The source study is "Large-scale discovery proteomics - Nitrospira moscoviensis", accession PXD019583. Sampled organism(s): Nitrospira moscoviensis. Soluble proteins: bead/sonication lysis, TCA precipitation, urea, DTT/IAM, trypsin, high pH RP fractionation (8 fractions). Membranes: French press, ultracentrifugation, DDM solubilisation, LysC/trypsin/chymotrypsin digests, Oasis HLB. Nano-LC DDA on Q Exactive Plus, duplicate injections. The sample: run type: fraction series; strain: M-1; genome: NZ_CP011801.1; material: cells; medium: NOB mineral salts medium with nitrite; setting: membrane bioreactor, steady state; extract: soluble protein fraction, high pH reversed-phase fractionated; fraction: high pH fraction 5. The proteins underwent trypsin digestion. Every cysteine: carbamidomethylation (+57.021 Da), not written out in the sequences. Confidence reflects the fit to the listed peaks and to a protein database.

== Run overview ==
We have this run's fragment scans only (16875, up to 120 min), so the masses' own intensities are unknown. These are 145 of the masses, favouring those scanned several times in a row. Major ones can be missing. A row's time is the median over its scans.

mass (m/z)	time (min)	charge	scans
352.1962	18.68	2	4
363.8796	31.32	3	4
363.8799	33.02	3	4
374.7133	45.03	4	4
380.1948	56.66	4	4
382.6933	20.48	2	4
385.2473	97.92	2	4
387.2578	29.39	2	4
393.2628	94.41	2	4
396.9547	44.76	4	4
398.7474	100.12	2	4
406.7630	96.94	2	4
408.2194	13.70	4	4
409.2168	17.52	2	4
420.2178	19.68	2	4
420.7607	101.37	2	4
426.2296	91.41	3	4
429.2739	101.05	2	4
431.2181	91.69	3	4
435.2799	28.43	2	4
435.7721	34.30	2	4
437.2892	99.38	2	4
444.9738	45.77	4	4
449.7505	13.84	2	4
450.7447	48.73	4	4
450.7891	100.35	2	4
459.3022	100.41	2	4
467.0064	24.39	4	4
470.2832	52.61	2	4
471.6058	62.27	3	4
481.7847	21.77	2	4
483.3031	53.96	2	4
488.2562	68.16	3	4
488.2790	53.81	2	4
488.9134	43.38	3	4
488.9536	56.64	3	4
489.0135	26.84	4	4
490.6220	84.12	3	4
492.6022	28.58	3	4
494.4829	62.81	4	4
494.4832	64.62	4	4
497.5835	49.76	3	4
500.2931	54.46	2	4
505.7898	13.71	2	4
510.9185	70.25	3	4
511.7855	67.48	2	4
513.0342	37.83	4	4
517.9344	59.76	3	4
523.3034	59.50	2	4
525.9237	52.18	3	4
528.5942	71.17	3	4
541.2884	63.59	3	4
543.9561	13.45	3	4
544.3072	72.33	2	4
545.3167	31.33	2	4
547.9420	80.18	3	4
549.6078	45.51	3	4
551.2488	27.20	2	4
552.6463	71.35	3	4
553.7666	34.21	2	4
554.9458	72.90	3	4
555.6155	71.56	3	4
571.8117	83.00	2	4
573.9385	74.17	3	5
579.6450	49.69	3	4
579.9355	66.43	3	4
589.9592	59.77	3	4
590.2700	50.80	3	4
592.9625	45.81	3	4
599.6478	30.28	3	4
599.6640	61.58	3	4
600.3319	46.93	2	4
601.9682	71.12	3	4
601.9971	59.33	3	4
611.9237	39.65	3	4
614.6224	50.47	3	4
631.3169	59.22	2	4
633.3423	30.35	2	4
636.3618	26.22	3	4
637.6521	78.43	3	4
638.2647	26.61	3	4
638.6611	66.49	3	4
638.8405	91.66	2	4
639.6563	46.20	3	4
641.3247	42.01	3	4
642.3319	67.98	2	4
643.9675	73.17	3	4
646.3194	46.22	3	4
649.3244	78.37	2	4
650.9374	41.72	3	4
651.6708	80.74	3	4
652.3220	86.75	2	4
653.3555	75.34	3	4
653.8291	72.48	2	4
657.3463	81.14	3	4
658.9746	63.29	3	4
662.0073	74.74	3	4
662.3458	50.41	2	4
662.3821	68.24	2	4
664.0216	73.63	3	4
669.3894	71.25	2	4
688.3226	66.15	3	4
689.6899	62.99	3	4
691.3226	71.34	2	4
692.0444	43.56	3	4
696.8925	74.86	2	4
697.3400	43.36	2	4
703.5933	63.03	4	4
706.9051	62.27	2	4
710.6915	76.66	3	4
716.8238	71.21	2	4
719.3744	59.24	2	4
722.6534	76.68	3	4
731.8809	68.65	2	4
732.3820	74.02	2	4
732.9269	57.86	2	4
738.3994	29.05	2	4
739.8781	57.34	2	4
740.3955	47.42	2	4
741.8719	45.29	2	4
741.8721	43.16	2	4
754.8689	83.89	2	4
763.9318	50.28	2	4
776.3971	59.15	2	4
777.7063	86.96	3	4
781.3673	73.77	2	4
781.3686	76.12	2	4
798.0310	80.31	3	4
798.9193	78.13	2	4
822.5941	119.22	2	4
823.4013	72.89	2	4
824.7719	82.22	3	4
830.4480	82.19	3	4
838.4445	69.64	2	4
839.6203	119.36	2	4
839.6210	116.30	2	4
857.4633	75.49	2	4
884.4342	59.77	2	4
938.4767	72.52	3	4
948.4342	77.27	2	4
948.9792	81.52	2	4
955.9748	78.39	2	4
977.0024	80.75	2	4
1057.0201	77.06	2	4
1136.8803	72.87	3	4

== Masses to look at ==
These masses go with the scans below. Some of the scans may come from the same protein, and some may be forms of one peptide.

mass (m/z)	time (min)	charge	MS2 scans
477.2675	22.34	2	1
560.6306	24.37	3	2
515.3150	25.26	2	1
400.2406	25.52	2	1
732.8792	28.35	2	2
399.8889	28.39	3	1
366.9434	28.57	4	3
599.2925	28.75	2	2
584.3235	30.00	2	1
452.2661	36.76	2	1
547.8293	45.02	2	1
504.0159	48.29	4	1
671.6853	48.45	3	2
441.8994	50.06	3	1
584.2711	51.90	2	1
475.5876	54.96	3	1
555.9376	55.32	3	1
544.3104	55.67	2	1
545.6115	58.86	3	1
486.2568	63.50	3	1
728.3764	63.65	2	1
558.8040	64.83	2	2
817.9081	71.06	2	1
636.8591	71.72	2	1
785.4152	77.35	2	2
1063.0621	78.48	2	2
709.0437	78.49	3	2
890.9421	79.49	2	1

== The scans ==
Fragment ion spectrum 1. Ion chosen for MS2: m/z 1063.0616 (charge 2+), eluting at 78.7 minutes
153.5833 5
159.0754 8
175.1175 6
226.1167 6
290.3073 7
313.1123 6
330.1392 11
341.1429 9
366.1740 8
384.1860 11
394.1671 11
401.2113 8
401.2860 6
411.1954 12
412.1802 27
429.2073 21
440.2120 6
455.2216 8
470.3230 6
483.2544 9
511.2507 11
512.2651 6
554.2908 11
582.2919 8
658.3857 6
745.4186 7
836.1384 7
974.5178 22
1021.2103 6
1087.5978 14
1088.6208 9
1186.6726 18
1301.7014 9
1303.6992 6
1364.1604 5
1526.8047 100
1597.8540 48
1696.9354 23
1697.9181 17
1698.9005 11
Annotation:
- b_2, 159.0754
- y_1, 175.1175
- internal PQ, 226.1167
- b_4-NH3, 313.1123
- b_4, 330.1392
- internal PQD, 341.1429
- a_5, 401.2113
- y_3, 401.2860
- b_5-H2O, 411.1954
- b_5-NH3, 412.1802
- b_5, 429.2073
- internal PQDV, 440.2120
- b_6-NH3, 511.2507
- b_7-NH3, 582.2919
- y_6, 658.3857
- y_7, 745.4186
- y_9, 974.5178
- y_10, 1087.5978
- y_11, 1186.6726
- y_12, 1301.7014
- y_14, 1526.8047
- y_15, 1597.8540
- y_16, 1696.9354
Interpretation: SAGNVVAPQDVITQSGAEILR
How sure: 99%
Source protein: Isoleucine--tRNA ligase (ileS, A0A0K2G8W7)

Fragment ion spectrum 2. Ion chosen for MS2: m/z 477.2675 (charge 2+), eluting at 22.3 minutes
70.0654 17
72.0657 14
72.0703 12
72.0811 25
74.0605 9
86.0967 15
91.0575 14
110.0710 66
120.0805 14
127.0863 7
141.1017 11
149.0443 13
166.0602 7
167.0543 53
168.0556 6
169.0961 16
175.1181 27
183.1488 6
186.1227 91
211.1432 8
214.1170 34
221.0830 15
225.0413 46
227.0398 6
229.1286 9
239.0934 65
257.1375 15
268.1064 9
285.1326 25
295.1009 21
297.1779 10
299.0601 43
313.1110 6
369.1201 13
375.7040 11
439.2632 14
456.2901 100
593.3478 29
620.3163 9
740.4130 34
Annotation:
- immonium P, 70.0654
- immonium V, 72.0811
- immonium L/I, 86.0967
- immonium H, 110.0710
- immonium F, 120.0805
- y_1, 175.1181
- internal PI-CO, 183.1488
- a_2, 186.1227
- internal PI, 211.1432
- b_2, 214.1170
- y_2-NH3, 229.1286
- internal FH-CO, 257.1375
- internal FH, 285.1326
- y_5^2, 297.1779
- y_4-NH3, 439.2632
- y_4, 456.2901
- y_5, 593.3478
- y_6, 740.4130
Interpretation: NVFHPIAR
How sure: 99%
Source protein: Anthranilate phosphoribosyltransferase (trpD, A0A0K2G7C8)

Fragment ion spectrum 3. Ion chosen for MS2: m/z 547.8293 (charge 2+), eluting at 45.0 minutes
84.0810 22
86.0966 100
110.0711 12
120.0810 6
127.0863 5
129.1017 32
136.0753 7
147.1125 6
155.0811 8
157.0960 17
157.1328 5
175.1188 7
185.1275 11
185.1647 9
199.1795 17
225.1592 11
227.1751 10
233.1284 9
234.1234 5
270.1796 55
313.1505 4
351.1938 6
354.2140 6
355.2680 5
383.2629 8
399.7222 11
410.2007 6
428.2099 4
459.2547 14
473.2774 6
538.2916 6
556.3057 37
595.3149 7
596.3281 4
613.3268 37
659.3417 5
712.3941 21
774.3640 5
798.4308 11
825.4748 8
Annotation:
- immonium K-NH3, 84.0810
- immonium L/I, 86.0966
- internal GP-CO, 127.0863
- a_2, 129.1017
- y_1, 147.1125
- internal GP, 155.0811
- b_2, 157.0960
- internal LI-CO, 199.1795
- internal LI, 227.1751
- b_3, 270.1796
- internal PGTG, 313.1505
- b_4, 383.2629
- internal PPGTG, 410.2007
- y_5, 459.2547
- y_6-H2O, 538.2916
- y_6, 556.3057
- y_7-H2O, 595.3149
- y_7, 613.3268
- y_8, 712.3941
- y_9, 825.4748
Interpretation: GVLIVGPPGTGK
How sure: 99%
Source protein: ATP-dependent zinc metalloprotease FtsH (ftsH, A0A0K2GB75)
Apparently also in the isolation window: KLLHPYLDGELNAR (3+), giving y_1 175.1188, b_3 355.2680, y_4 473.2774, y_6 659.3417, y_7 774.3640

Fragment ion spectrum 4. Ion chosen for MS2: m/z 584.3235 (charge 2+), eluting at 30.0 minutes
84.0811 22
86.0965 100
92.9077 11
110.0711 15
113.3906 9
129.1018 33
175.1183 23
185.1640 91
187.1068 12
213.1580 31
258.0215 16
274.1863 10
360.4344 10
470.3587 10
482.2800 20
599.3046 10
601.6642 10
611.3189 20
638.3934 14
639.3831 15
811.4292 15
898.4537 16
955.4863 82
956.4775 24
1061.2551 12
Annotation:
- immonium L/I, 86.0965
- immonium H, 110.0711
- y_1, 175.1183
- a_2, 185.1640
- b_2, 213.1580
- y_2, 274.1863
- y_4, 482.2800
- y_5, 611.3189
- y_7, 811.4292
- y_8, 898.4537
- y_9, 955.4863
Interpretation: VIGSSLEAHVR
How sure: 99%
Source protein: Isoleucine--tRNA ligase (ileS, A0A0K2G8W7)

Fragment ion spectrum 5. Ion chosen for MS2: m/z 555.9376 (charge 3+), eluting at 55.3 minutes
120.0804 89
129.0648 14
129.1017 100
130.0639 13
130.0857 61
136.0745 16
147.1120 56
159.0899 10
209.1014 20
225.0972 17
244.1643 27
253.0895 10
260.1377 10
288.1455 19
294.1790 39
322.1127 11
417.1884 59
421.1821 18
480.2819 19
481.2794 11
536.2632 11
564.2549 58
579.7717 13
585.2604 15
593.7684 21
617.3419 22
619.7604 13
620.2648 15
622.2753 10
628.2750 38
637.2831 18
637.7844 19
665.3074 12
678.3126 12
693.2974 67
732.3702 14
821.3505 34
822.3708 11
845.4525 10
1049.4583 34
Annotation:
- immonium F, 120.0804
- y_1-H2O, 129.1017
- y_1-NH3, 130.0857
- y_1, 147.1120
- b_3^2, 209.1014
- internal HS, 225.0972
- internal DH, 253.0895
- b_2, 288.1455
- y_2, 294.1790
- b_3, 417.1884
- y_4, 480.2819
- a_4, 536.2632
- b_4, 564.2549
- b_9-NH3^2, 585.2604
- b_9^2, 593.7684
- y_5, 617.3419
- b_10-H2O^2, 628.2750
- b_10^2, 637.2831
- b_10^2 isotope, 637.7844
- a_5, 665.3074
- b_11-NH3^2, 678.3126
- b_5, 693.2974
- y_6, 732.3702
- b_6, 821.3505
- y_7, 845.4525
- b_8, 1049.4583
Interpretation: RMEFEQLDHSVFK
How sure: 99%
Source protein: Transcriptional regulator, NifA subfamily, Fis Family (NITMOv2_4005, A0A0K2GHP8)

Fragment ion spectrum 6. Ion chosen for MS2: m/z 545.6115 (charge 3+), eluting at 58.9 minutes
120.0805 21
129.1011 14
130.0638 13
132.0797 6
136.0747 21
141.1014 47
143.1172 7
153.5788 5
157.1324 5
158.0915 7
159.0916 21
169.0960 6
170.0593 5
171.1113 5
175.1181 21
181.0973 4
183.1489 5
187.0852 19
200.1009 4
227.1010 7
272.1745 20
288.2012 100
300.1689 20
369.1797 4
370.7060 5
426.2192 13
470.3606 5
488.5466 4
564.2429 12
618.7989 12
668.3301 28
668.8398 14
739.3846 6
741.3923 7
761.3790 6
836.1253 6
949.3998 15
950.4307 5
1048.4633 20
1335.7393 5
Annotation:
- immonium Y, 136.0747
- internal VA-CO, 143.1172
- y_1-NH3, 158.0915
- immonium W, 159.0916
- internal VA, 171.1113
- y_1, 175.1181
- internal AQ, 200.1009
- a_2, 272.1745
- y_2, 288.2012
- b_2, 300.1689
- y_6^2, 426.2192
- y_10^2, 618.7989
- y_11^2, 668.3301
- y_12^2, 761.3790
Interpretation: LWVAAQDYREDLR
How sure: 99%
Source protein: Isoleucine--tRNA ligase (ileS, A0A0K2G8W7)

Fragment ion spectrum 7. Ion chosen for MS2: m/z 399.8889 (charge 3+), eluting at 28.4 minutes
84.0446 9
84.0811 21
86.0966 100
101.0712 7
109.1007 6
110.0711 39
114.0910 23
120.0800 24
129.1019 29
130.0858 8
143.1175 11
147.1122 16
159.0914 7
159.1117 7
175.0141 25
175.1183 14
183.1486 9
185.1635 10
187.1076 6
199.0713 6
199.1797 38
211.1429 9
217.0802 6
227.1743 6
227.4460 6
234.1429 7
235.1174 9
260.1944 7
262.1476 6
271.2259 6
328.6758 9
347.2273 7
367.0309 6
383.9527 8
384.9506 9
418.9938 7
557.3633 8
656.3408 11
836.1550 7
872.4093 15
Annotation:
- immonium E-H2O, 84.0446
- immonium L/I, 86.0966
- immonium H, 110.0711
- internal VS-CO, 159.1117
- y_1, 175.1183
- internal VS, 187.1076
- internal SE-H2O, 199.0713
- a_2, 199.1797
- internal SE, 217.0802
- b_2, 227.1743
- y_2, 262.1476
- y_6^2, 328.6758
- y_6, 656.3408
- y_8, 872.4093
Interpretation: LIVSESGIHSR
How sure: 99%
Source protein: Indole-3-glycerol phosphate synthase (trpC, A0A0K2GCM6)

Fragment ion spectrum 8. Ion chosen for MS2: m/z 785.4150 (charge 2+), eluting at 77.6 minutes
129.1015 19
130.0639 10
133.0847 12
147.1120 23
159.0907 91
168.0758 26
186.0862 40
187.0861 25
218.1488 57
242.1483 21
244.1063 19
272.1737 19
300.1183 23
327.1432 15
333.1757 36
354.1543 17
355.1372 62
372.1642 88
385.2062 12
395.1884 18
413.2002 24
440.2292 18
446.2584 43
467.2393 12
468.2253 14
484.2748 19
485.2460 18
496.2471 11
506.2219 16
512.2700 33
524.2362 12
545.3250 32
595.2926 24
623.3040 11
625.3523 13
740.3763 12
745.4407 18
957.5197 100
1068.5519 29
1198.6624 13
Annotation:
- y_1-H2O, 129.1015
- y_1, 147.1120
- immonium W, 159.0907
- b_2-H2O, 168.0758
- b_2, 186.0862
- y_2, 218.1488
- internal LQ, 242.1483
- internal GW, 244.1063
- internal PDS, 300.1183
- y_3, 333.1757
- b_3-H2O, 354.1543
- b_3-NH3, 355.1372
- b_3, 372.1642
- internal PDSI, 413.2002
- y_4, 446.2584
- b_4-H2O, 467.2393
- b_4-NH3, 468.2253
- b_4, 485.2460
- internal PDSIV, 512.2700
- y_5, 545.3250
- b_5-H2O, 595.2926
- internal PDSIVI, 625.3523
- y_7, 745.4407
- y_9, 957.5197
- y_10-NH3, 1068.5519
- y_11, 1198.6624
Interpretation: QGWLQPDSIVIDAK
How sure: 99%
Source protein: N-acetyl-gamma-glutamyl-phosphate reductase (argC, A0A0K2GB54)

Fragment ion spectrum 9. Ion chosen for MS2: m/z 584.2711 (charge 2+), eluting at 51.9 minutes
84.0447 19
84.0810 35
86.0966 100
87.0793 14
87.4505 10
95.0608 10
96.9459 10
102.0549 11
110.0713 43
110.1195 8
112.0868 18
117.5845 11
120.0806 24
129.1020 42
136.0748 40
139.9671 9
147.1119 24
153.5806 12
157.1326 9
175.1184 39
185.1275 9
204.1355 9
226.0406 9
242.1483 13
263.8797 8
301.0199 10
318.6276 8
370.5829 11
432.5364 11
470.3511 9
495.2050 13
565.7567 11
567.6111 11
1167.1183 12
Annotation: nothing assigned
Interpretation: unknown

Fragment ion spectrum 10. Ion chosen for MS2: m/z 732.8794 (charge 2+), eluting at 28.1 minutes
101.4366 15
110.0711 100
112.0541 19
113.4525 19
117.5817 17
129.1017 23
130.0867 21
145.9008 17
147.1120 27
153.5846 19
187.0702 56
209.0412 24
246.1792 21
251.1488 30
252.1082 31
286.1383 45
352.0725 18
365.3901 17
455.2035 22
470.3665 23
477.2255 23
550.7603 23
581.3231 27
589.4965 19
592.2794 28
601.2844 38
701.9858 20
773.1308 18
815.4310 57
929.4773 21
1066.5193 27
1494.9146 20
Annotation:
- immonium H, 110.0711
- y_1-H2O, 129.1017
- y_1-NH3, 130.0867
- y_1, 147.1120
- b_2, 187.0702
- y_2, 246.1792
- internal LH, 251.1488
- internal HN, 252.1082
- b_3, 286.1383
- b_9-H2O^2, 477.2255
- b_10-H2O^2, 550.7603
- y_5, 581.3231
- b_11-H2O^2, 601.2844
- y_7, 815.4310
- y_8, 929.4773
Interpretation: EGVLHNPHSFTVK
How sure: 99%
Source protein: Rhamnogalacturonan lyase domain-containing protein (NITMOv2_3655, A0A0K2GHF5)

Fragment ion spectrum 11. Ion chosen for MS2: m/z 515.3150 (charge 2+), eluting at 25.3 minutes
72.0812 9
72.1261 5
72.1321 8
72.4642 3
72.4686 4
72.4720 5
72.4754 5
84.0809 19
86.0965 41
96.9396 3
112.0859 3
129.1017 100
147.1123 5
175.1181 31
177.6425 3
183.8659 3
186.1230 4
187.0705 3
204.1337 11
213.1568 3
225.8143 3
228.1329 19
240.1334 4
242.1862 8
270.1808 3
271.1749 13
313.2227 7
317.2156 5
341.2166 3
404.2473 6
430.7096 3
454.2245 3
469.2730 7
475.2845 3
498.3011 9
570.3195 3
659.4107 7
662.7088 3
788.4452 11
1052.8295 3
Annotation:
- immonium K-NH3, 84.0809
- immonium L/I, 86.0965
- y_1-H2O, 129.1017
- y_1, 147.1123
- y_2-H2O, 186.1230
- y_2, 204.1337
- b_2, 242.1862
- y_3, 317.2156
- y_4, 404.2473
- y_5, 475.2845
- y_7, 659.4107
- y_8, 788.4452
Interpretation: LKEALASIGK
How sure: 99%
Source protein: Transcriptional regulator, NifA subfamily, Fis Family (NITMOv2_4005, A0A0K2GHP8)

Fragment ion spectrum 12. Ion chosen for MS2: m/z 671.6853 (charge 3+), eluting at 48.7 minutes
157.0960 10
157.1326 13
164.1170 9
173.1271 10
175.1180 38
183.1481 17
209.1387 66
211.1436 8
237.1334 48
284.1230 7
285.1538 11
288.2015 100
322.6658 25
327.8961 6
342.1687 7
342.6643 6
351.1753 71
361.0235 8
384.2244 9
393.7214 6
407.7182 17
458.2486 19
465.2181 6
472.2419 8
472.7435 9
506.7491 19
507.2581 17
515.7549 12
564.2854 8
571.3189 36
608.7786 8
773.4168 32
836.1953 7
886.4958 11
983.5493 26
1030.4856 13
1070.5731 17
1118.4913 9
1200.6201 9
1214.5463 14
Annotation:
- internal VG, 157.0960
- y_1, 175.1180
- internal PL-CO, 183.1481
- a_2, 209.1387
- internal PL, 211.1436
- b_2, 237.1334
- internal PAD, 284.1230
- y_2, 288.2015
- b_6^2, 322.6658
- b_7-H2O^2, 342.1687
- b_7-NH3^2, 342.6643
- b_7^2, 351.1753
- b_8^2, 407.7182
- b_9^2, 472.2419
- b_9^2 isotope, 472.7435
- b_10-H2O^2, 506.7491
- b_10^2, 515.7549
- b_11^2, 564.2854
- y_5, 571.3189
- y_7, 773.4168
- y_8, 886.4958
- y_9, 983.5493
- y_10, 1070.5731
Interpretation: HVVGNHGLESPLTTPADLR
How sure: 99%
Source protein: Putative Trehalose-phosphatase (NITMOv2_2495, A0A0K2GD95)

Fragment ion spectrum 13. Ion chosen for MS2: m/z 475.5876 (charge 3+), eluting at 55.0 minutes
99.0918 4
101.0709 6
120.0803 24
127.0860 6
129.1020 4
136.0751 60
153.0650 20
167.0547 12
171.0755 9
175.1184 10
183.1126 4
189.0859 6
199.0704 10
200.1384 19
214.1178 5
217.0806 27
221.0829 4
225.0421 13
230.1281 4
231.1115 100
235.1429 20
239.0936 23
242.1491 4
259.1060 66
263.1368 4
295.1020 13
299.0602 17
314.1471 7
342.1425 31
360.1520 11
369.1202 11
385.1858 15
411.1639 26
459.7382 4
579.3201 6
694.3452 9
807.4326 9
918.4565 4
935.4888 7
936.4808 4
Annotation:
- immonium Q, 101.0709
- immonium F, 120.0803
- immonium Y, 136.0751
- y_1, 175.1184
- a_2, 235.1429
- b_2, 263.1368
- b_3-NH3, 360.1520
- y_7-NH3^2, 459.7382
- y_4, 579.3201
- y_5, 694.3452
- y_6, 807.4326
- y_7-NH3, 918.4565
- y_7, 935.4888
Interpretation: YVNIQLDEFKR
How sure: 99%
Source protein: Isoleucine--tRNA ligase (ileS, A0A0K2G8W7)

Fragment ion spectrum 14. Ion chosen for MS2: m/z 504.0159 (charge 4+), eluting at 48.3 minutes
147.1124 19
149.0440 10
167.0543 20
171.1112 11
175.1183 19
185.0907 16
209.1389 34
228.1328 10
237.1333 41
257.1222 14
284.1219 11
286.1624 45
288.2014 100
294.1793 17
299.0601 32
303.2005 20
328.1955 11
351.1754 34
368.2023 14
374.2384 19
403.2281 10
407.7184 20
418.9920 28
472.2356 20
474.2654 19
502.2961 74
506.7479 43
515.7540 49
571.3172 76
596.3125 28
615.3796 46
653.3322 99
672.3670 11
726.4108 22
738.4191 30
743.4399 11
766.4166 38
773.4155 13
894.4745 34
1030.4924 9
The same neutral mass as scan 12, in a different charge state and at about the same time. Shared peaks include that scan's b_7^2, b_8^2, b_9^2, b_10^2, y_1, y_2, y_5 and y_7.
Annotation:
- internal GL, 171.1112
- y_1, 175.1183
- internal SP, 185.0907
- a_2, 209.1389
- b_2, 237.1333
- internal PAD, 284.1219
- y_5^2, 286.1624
- y_2, 288.2014
- b_7^2, 351.1754
- y_3, 403.2281
- b_8^2, 407.7184
- b_9^2, 472.2356
- y_4, 474.2654
- b_10-H2O^2, 506.7479
- b_10^2, 515.7540
- y_5, 571.3172
- y_6, 672.3670
- y_7, 773.4155
- b_10, 1030.4924
Interpretation: HVVGNHGLESPLTTPADLR
How sure: 99%
Source protein: Putative Trehalose-phosphatase (NITMOv2_2495, A0A0K2GD95)

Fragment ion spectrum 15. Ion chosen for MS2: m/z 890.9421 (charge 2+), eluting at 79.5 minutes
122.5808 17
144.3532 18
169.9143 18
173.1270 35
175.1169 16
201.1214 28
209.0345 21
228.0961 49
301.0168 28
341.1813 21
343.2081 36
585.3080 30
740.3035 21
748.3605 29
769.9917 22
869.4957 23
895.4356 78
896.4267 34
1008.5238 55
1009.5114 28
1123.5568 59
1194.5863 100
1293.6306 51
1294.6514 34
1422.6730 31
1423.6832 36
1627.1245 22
Annotation:
- internal SI-CO, 173.1270
- y_1, 175.1169
- internal SI, 201.1214
- b_3-H2O, 228.0961
- b_4-H2O, 341.1813
- y_3, 343.2081
- y_5, 585.3080
- y_6, 748.3605
- y_7, 895.4356
- y_8, 1008.5238
- y_9, 1123.5568
- y_10, 1194.5863
- y_12, 1422.6730
- y_12 isotope, 1423.6832
Interpretation: GTSIEVADLFYNQPAR
How sure: 99%
Source protein: DNA mismatch repair protein MutL (mutL, A0A0K2GGW3)

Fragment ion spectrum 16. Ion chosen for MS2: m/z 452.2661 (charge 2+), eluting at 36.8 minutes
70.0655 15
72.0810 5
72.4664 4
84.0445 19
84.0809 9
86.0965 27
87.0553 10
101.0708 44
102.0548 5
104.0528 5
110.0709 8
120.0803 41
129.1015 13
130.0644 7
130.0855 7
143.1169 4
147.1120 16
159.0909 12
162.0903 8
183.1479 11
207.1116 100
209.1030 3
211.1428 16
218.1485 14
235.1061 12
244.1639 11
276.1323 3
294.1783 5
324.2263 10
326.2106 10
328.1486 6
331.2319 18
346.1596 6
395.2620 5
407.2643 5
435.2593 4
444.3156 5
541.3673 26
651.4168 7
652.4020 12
Annotation:
- immonium P, 70.0655
- immonium Q-NH3, 84.0445
- immonium K-NH3, 84.0809
- immonium L/I, 86.0965
- immonium Q, 101.0708
- immonium F, 120.0803
- y_1-H2O, 129.1015
- y_1-NH3, 130.0855
- y_1, 147.1120
- internal PI-CO, 183.1479
- a_2, 207.1116
- internal PI, 211.1428
- y_2, 218.1485
- b_2, 235.1061
- internal FQ, 276.1323
- internal PIL, 324.2263
- y_3, 331.2319
- internal PILA, 395.2620
- y_4, 444.3156
- y_5, 541.3673
- y_6-NH3, 652.4020
Interpretation: SFQPILAK
How sure: 99%
Source protein: Anthranilate phosphoribosyltransferase (trpD, A0A0K2G7C8)

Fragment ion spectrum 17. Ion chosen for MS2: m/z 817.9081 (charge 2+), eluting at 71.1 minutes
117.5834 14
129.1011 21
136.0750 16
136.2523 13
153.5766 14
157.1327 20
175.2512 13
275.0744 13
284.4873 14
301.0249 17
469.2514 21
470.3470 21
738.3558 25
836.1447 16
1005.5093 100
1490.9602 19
Annotation:
- a_2, 157.1327
- y_3, 469.2514
- y_6, 738.3558
- y_9, 1005.5093
Interpretation: AISEGTAPAVGPDFFR
How sure: 60%
Alternatives: something else, 40%
Source protein: Transcriptional regulator, NifA subfamily, Fis Family (NITMOv2_4005, A0A0K2GHP8), if the peptide is right

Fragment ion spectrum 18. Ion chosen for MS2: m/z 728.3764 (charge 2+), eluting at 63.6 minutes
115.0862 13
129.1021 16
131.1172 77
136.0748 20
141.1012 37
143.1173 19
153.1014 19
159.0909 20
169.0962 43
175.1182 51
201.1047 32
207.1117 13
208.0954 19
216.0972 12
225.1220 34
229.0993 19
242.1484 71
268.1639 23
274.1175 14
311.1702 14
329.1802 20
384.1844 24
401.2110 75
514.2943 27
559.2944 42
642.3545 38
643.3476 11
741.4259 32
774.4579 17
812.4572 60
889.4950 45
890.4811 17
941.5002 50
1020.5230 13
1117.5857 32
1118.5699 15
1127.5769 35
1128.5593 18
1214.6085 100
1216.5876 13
Annotation:
- immonium W, 159.0909
- y_1, 175.1182
- internal QS, 216.0972
- b_2-NH3, 225.1220
- b_2, 242.1484
- internal SW, 274.1175
- b_3-H2O, 311.1702
- b_3, 329.1802
- y_3-NH3, 384.1844
- y_3, 401.2110
- y_4, 514.2943
- y_5, 642.3545
- y_6, 741.4259
- y_7, 812.4572
- y_8, 941.5002
- y_9, 1127.5769
- y_10, 1214.6085
Interpretation: LQSWEAVQIPER
How sure: 99%
Source protein: Putative Efflux transporter, membrane fusion protein (NITMOv2_4292, A0A0K2GIH5)

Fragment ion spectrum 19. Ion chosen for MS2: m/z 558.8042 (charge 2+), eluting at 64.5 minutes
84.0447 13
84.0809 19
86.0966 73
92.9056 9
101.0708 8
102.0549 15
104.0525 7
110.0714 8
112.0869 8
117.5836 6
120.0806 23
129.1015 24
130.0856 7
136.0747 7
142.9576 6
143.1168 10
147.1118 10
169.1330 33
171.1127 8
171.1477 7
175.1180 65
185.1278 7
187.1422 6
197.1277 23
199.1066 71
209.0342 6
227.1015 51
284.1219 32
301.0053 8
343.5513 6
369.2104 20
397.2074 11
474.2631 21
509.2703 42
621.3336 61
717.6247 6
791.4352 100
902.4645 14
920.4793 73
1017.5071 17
Annotation:
- immonium E-H2O, 84.0447
- immonium L/I, 86.0966
- immonium E, 102.0549
- immonium R-NH3, 112.0869
- immonium F, 120.0806
- internal GL-CO, 143.1168
- a_2, 169.1330
- internal GL, 171.1127
- y_1, 175.1180
- internal AL, 185.1278
- b_2, 197.1277
- internal PE-CO, 199.1066
- internal PE, 227.1015
- internal PEG, 284.1219
- internal PEGL, 397.2074
- y_4, 474.2631
- y_9^2, 509.2703
- y_5, 621.3336
- y_7, 791.4352
- y_8-H2O, 902.4645
- y_8, 920.4793
Interpretation: VPEGLFALDR
How sure: 99%
Source protein: Putative Patatin-like phospholipase (NITMOv2_3043, A0A0K2GER8)

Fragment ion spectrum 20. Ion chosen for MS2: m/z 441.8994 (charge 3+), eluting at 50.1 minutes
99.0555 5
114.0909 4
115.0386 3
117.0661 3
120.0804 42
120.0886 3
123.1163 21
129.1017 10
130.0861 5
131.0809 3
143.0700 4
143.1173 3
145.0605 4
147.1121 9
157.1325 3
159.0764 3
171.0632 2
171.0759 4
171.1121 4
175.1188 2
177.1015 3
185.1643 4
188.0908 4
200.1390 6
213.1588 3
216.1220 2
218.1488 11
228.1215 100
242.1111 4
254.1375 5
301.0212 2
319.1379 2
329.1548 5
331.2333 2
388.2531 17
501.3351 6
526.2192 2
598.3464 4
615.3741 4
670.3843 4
Annotation:
- a_2, 117.0661
- immonium F, 120.0804
- y_1-H2O, 129.1017
- y_1-NH3, 130.0861
- b_2, 145.0605
- y_1, 147.1121
- y_2-H2O, 200.1390
- y_2, 218.1488
- internal GFN, 319.1379
- y_3, 331.2333
- y_4, 388.2531
- y_5, 501.3351
- y_6-NH3, 598.3464
- y_6, 615.3741
Interpretation: GSTSATGFNIGLAK
How sure: 99%
Source protein: Rhamnogalacturonan lyase domain-containing protein (NITMOv2_3655, A0A0K2GHF5)

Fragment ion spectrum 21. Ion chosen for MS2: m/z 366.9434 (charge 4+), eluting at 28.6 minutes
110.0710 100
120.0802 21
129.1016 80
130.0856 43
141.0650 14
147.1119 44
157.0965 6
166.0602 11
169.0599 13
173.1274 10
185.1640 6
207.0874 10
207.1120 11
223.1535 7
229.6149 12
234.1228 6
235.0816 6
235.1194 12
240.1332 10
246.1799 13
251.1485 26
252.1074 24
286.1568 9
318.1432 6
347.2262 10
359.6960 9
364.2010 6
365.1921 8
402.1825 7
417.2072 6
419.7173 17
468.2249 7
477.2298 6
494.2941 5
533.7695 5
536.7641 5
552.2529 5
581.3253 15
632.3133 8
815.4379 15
The same neutral mass as scan 10, in a different charge state and at about the same time. The peaks in common include scan 10's y_1, y_2, y_5 and y_7.
Annotation:
- immonium H, 110.0710
- immonium F, 120.0802
- y_1-H2O, 129.1016
- y_1-NH3, 130.0856
- y_1, 147.1119
- internal GV, 157.0965
- b_2-H2O, 169.0599
- internal LH-CO, 223.1535
- internal PH, 235.1194
- y_6^3, 240.1332
- y_2, 246.1799
- internal LH, 251.1485
- internal HN, 252.1074
- y_3, 347.2262
- y_6^2, 359.6960
- internal LHN, 365.1921
- b_9-H2O^2, 477.2298
- y_4, 494.2941
- y_9^2, 533.7695
- y_5, 581.3253
- b_6-H2O, 632.3133
- y_7, 815.4379
Interpretation: EGVLHNPHSFTVK
How sure: 99%
Source protein: Rhamnogalacturonan lyase domain-containing protein (NITMOv2_3655, A0A0K2GHF5)

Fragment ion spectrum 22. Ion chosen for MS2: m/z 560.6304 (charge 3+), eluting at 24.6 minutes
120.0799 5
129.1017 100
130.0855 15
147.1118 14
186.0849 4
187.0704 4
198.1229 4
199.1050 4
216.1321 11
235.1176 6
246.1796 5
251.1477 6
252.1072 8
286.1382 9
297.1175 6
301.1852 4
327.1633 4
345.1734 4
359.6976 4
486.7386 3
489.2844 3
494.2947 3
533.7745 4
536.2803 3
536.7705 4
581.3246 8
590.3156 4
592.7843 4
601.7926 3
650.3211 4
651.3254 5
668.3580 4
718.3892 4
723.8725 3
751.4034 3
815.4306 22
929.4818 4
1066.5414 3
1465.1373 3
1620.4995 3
Relative to scan 21, this peptide measures about 215.12 Da heavier. Recurring here: scan 21's y_1, y_2, y_4, y_5, y_6^2, y_7 and y_9^2.
Annotation:
- immonium F, 120.0799
- y_1-H2O, 129.1017
- y_1-NH3, 130.0855
- y_1, 147.1118
- internal EG, 187.0704
- b_2-H2O, 198.1229
- b_2-NH3, 199.1050
- b_2, 216.1321
- internal PH, 235.1176
- y_2, 246.1796
- internal LH, 251.1477
- internal HN, 252.1072
- internal EGV, 286.1382
- b_3-H2O, 327.1633
- b_3, 345.1734
- y_6^2, 359.6976
- y_4, 494.2947
- y_9^2, 533.7745
- y_5, 581.3246
- y_10^2, 590.3156
- y_12^2, 668.3580
- y_6, 718.3892
- y_13-H2O^2, 723.8725
- b_7, 751.4034
- y_7, 815.4306
- y_8, 929.4818
- y_9, 1066.5414
Interpretation: SKEGVLHNPHSFTVK
How sure: 99%
Source protein: Rhamnogalacturonan lyase domain-containing protein (NITMOv2_3655, A0A0K2GHF5)

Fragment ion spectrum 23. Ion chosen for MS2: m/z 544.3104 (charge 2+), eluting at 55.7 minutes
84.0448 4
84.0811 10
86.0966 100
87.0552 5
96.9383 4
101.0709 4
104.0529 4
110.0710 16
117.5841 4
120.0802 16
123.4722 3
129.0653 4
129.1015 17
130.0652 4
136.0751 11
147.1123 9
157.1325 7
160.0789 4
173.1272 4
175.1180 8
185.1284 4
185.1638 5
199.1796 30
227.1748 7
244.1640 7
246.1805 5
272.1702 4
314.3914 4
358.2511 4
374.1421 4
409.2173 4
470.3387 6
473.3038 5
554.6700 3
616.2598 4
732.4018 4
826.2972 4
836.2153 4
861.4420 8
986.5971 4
Annotation:
- immonium E-H2O, 84.0448
- immonium K-NH3, 84.0811
- immonium L/I, 86.0966
- immonium N, 87.0552
- immonium Q, 101.0709
- immonium M, 104.0529
- y_1-H2O, 129.1015
- y_1, 147.1123
- a_2, 199.1796
- b_2, 227.1748
- y_2, 246.1805
- y_4, 473.3038
- y_6, 732.4018
- y_7, 861.4420
Interpretation: ILEMQNLVK
How sure: 99%
Source protein: Putative Efflux transporter, membrane fusion protein (NITMOv2_4292, A0A0K2GIH5)

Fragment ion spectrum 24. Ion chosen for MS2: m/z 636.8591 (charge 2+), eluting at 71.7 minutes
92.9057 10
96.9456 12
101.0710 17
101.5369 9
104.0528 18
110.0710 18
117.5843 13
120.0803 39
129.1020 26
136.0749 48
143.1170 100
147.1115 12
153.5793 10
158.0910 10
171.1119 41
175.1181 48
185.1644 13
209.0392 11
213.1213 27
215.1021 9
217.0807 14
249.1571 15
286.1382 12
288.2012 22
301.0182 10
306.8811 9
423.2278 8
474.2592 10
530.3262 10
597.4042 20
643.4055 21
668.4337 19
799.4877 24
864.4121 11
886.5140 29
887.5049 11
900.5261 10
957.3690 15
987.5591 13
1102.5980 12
Annotation:
- a_2, 143.1170
- y_1-NH3, 158.0910
- b_2, 171.1119
- y_1, 175.1181
- b_3, 286.1382
- y_2, 288.2012
- y_4, 530.3262
- y_5, 643.4055
- y_10, 1102.5980
Interpretation: GIDTSGVILELR
How sure: 99%
Source protein: Transcriptional regulator, NifA subfamily, Fis Family (NITMOv2_4005, A0A0K2GHP8)

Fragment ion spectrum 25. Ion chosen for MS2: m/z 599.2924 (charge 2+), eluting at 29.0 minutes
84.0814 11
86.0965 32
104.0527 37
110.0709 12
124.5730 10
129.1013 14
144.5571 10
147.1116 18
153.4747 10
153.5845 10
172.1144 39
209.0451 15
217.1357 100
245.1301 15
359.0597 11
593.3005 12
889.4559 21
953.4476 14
Annotation:
- immonium K-NH3, 84.0814
- immonium L/I, 86.0965
- immonium M, 104.0527
- y_1-H2O, 129.1013
- y_1, 147.1116
- a_2, 217.1357
- b_2, 245.1301
- y_8, 953.4476
Interpretation: MLTEQM[Oxidation]TSLK
How sure: 60%
Alternatives: something else, 40%
Source protein: ATP-dependent zinc metalloprotease FtsH (ftsH, A0A0K2GB75), if the peptide is right

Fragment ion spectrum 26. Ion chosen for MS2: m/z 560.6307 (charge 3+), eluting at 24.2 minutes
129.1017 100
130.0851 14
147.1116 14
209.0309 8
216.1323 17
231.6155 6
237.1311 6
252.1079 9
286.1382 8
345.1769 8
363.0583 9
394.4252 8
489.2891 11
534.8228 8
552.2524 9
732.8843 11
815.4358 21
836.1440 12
The same precursor as scan 22 and at about the same time. The peaks in common include scan 22's b_2, b_3, y_1 and y_7.
Annotation:
- y_1-H2O, 129.1017
- y_1-NH3, 130.0851
- y_1, 147.1116
- b_2, 216.1323
- internal EGV, 286.1382
- b_3, 345.1769
- y_13^2, 732.8843
- y_7, 815.4358
Interpretation: SKEGVLHNPHSFTVK
How sure: 90%
Source protein: Rhamnogalacturonan lyase domain-containing protein (NITMOv2_3655, A0A0K2GHF5)

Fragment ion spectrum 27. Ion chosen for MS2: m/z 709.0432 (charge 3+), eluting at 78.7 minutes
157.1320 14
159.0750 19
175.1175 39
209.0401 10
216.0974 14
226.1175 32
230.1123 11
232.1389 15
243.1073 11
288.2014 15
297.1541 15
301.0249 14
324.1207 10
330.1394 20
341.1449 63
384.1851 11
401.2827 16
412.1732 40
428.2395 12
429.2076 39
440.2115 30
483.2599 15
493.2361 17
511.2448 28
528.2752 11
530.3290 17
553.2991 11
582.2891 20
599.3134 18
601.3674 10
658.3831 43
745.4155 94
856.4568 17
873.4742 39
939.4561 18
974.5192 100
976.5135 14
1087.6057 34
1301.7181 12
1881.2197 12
The same neutral mass as scan 1, at another charge and at about the same time. The peaks in common include scan 1's b_5, y_1, y_3, y_6, y_7, y_9, y_10 and y_12.
Annotation:
- b_2, 159.0750
- y_1, 175.1175
- b_3, 216.0974
- internal PQ, 226.1175
- internal TQ, 230.1123
- internal AGN, 243.1073
- y_2, 288.2014
- internal APQ, 297.1541
- b_4, 330.1394
- internal PQD, 341.1449
- y_3, 401.2827
- y_8-H2O^2, 428.2395
- b_5, 429.2076
- internal PQDV, 440.2115
- b_6-NH3, 511.2448
- b_6, 528.2752
- y_4, 530.3290
- internal PQDVI, 553.2991
- b_7-NH3, 582.2891
- b_7, 599.3134
- y_5, 601.3674
- y_6, 658.3831
- y_7, 745.4155
- y_8-NH3, 856.4568
- y_8, 873.4742
- b_10, 939.4561
- y_9, 974.5192
- y_10, 1087.6057
- y_12, 1301.7181
Interpretation: SAGNVVAPQDVITQSGAEILR
How sure: 99%
Source protein: Isoleucine--tRNA ligase (ileS, A0A0K2G8W7)

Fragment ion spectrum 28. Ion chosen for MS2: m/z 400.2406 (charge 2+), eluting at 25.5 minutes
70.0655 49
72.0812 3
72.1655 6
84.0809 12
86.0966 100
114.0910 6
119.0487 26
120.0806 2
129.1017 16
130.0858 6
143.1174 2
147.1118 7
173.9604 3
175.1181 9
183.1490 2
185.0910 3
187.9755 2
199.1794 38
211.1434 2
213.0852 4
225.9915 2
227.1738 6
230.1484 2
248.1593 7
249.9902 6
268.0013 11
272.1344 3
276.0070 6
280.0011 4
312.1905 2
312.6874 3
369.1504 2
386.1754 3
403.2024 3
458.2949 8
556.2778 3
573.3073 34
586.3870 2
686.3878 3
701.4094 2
Annotation:
- immonium L/I, 86.0966
- y_1, 175.1181
- a_2, 199.1794
- b_2, 227.1738
- y_2-NH3, 272.1344
- y_3-NH3, 386.1754
- y_3, 403.2024
- y_5-NH3, 556.2778
- y_5, 573.3073
- y_6, 686.3878
Interpretation: LIGINNR
How sure: 95%
Source protein: Indole-3-glycerol phosphate synthase (trpC, A0A0K2GCM6)

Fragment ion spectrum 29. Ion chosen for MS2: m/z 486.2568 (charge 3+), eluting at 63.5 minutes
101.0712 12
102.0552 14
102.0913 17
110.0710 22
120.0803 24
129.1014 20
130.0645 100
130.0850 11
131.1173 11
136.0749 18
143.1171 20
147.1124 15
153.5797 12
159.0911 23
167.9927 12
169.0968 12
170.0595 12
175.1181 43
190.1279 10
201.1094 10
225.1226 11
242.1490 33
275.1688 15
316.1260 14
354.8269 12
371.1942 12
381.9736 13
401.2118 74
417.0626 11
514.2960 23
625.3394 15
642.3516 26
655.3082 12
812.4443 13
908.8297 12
Annotation:
- immonium Q, 101.0712
- immonium E, 102.0552
- immonium W, 159.0911
- y_1, 175.1181
- y_3^2, 201.1094
- b_2-NH3, 225.1226
- b_2, 242.1490
- y_3, 401.2118
- y_4, 514.2960
- y_5, 642.3516
Interpretation: LQSWEAVQIPER picked at isotope +1
How sure: 90%
Source protein: Putative Efflux transporter, membrane fusion protein (NITMOv2_4292, A0A0K2GIH5)

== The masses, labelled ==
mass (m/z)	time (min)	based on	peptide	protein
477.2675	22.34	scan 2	NVFHPIAR	trpD
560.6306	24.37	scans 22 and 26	SKEGVLHNPHSFTVK	Rhamnogalacturonan lyase domain-containing protein (A0A0K2GHF5)
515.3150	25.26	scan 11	LKEALASIGK	Transcriptional regulator, NifA subfamily, Fis Family (A0A0K2GHP8)
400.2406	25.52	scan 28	LIGINNR	trpC
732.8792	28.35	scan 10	EGVLHNPHSFTVK	Rhamnogalacturonan lyase domain-containing protein (A0A0K2GHF5)
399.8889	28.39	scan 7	LIVSESGIHSR	trpC
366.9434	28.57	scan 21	EGVLHNPHSFTVK	Rhamnogalacturonan lyase domain-containing protein (A0A0K2GHF5)
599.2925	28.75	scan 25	MLTEQM[Oxidation]TSLK (uncertain)	ftsH, if the peptide is right
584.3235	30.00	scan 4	VIGSSLEAHVR	ileS
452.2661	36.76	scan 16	SFQPILAK	trpD
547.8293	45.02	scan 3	GVLIVGPPGTGK	ftsH
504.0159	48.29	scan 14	HVVGNHGLESPLTTPADLR	Putative Trehalose-phosphatase (A0A0K2GD95)
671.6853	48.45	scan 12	HVVGNHGLESPLTTPADLR	Putative Trehalose-phosphatase (A0A0K2GD95)
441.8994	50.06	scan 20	GSTSATGFNIGLAK	Rhamnogalacturonan lyase domain-containing protein (A0A0K2GHF5)
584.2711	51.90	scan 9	unknown	-
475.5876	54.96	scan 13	YVNIQLDEFKR	ileS
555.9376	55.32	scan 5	RMEFEQLDHSVFK	Transcriptional regulator, NifA subfamily, Fis Family (A0A0K2GHP8)
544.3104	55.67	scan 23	ILEMQNLVK	Putative Efflux transporter, membrane fusion protein (A0A0K2GIH5)
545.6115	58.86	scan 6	LWVAAQDYREDLR	ileS
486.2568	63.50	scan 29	LQSWEAVQIPER picked at isotope +1	Putative Efflux transporter, membrane fusion protein (A0A0K2GIH5)
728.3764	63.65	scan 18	LQSWEAVQIPER	Putative Efflux transporter, membrane fusion protein (A0A0K2GIH5)
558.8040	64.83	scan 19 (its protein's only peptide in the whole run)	VPEGLFALDR	Putative Patatin-like phospholipase (A0A0K2GER8) (rests on one peptide)
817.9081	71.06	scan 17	AISEGTAPAVGPDFFR (uncertain)	Transcriptional regulator, NifA subfamily, Fis Family (A0A0K2GHP8), if the peptide is right
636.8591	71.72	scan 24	GIDTSGVILELR	Transcriptional regulator, NifA subfamily, Fis Family (A0A0K2GHP8)
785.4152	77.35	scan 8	QGWLQPDSIVIDAK	argC
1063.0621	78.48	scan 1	SAGNVVAPQDVITQSGAEILR	ileS
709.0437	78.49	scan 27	SAGNVVAPQDVITQSGAEILR	ileS
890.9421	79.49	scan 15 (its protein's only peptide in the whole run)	GTSIEVADLFYNQPAR	mutL (rests on one peptide)

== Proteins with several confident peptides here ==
- Scans 1, 4, 6, 13 and 27: 4 peptides of Isoleucine--tRNA ligase (ileS, A0A0K2G8W7). These scans cover residues 132-142, 620-653 and 848-858 of its 937 residues.
- Scans 2 and 16: 2 peptides of Anthranilate phosphoribosyltransferase (trpD, A0A0K2G7C8). These scans cover residues 2-9 and 178-185 of its 346 residues.
- Scans 5, 11 and 24: 3 peptides of Transcriptional regulator, NifA subfamily, Fis Family (NITMOv2_4005, A0A0K2GHP8). These scans cover residues 311-323 and 406-427 of its 797 residues. Scan 17 may belong here too.
- Scans 7 and 28: 2 peptides of Indole-3-glycerol phosphate synthase (trpC, A0A0K2GCM6). These scans cover residues 191-197 and 221-231 of its 277 residues.
- Scans 10, 20, 21, 22 and 26: 3 peptides of Rhamnogalacturonan lyase domain-containing protein (NITMOv2_3655, A0A0K2GHF5). These scans cover residues 141-169 of its 265 residues.
- Scans 18, 23 and 29: 2 peptides of Putative Efflux transporter, membrane fusion protein (NITMOv2_4292, A0A0K2GIH5). These scans cover residues 36-47 and 162-170 of its 478 residues.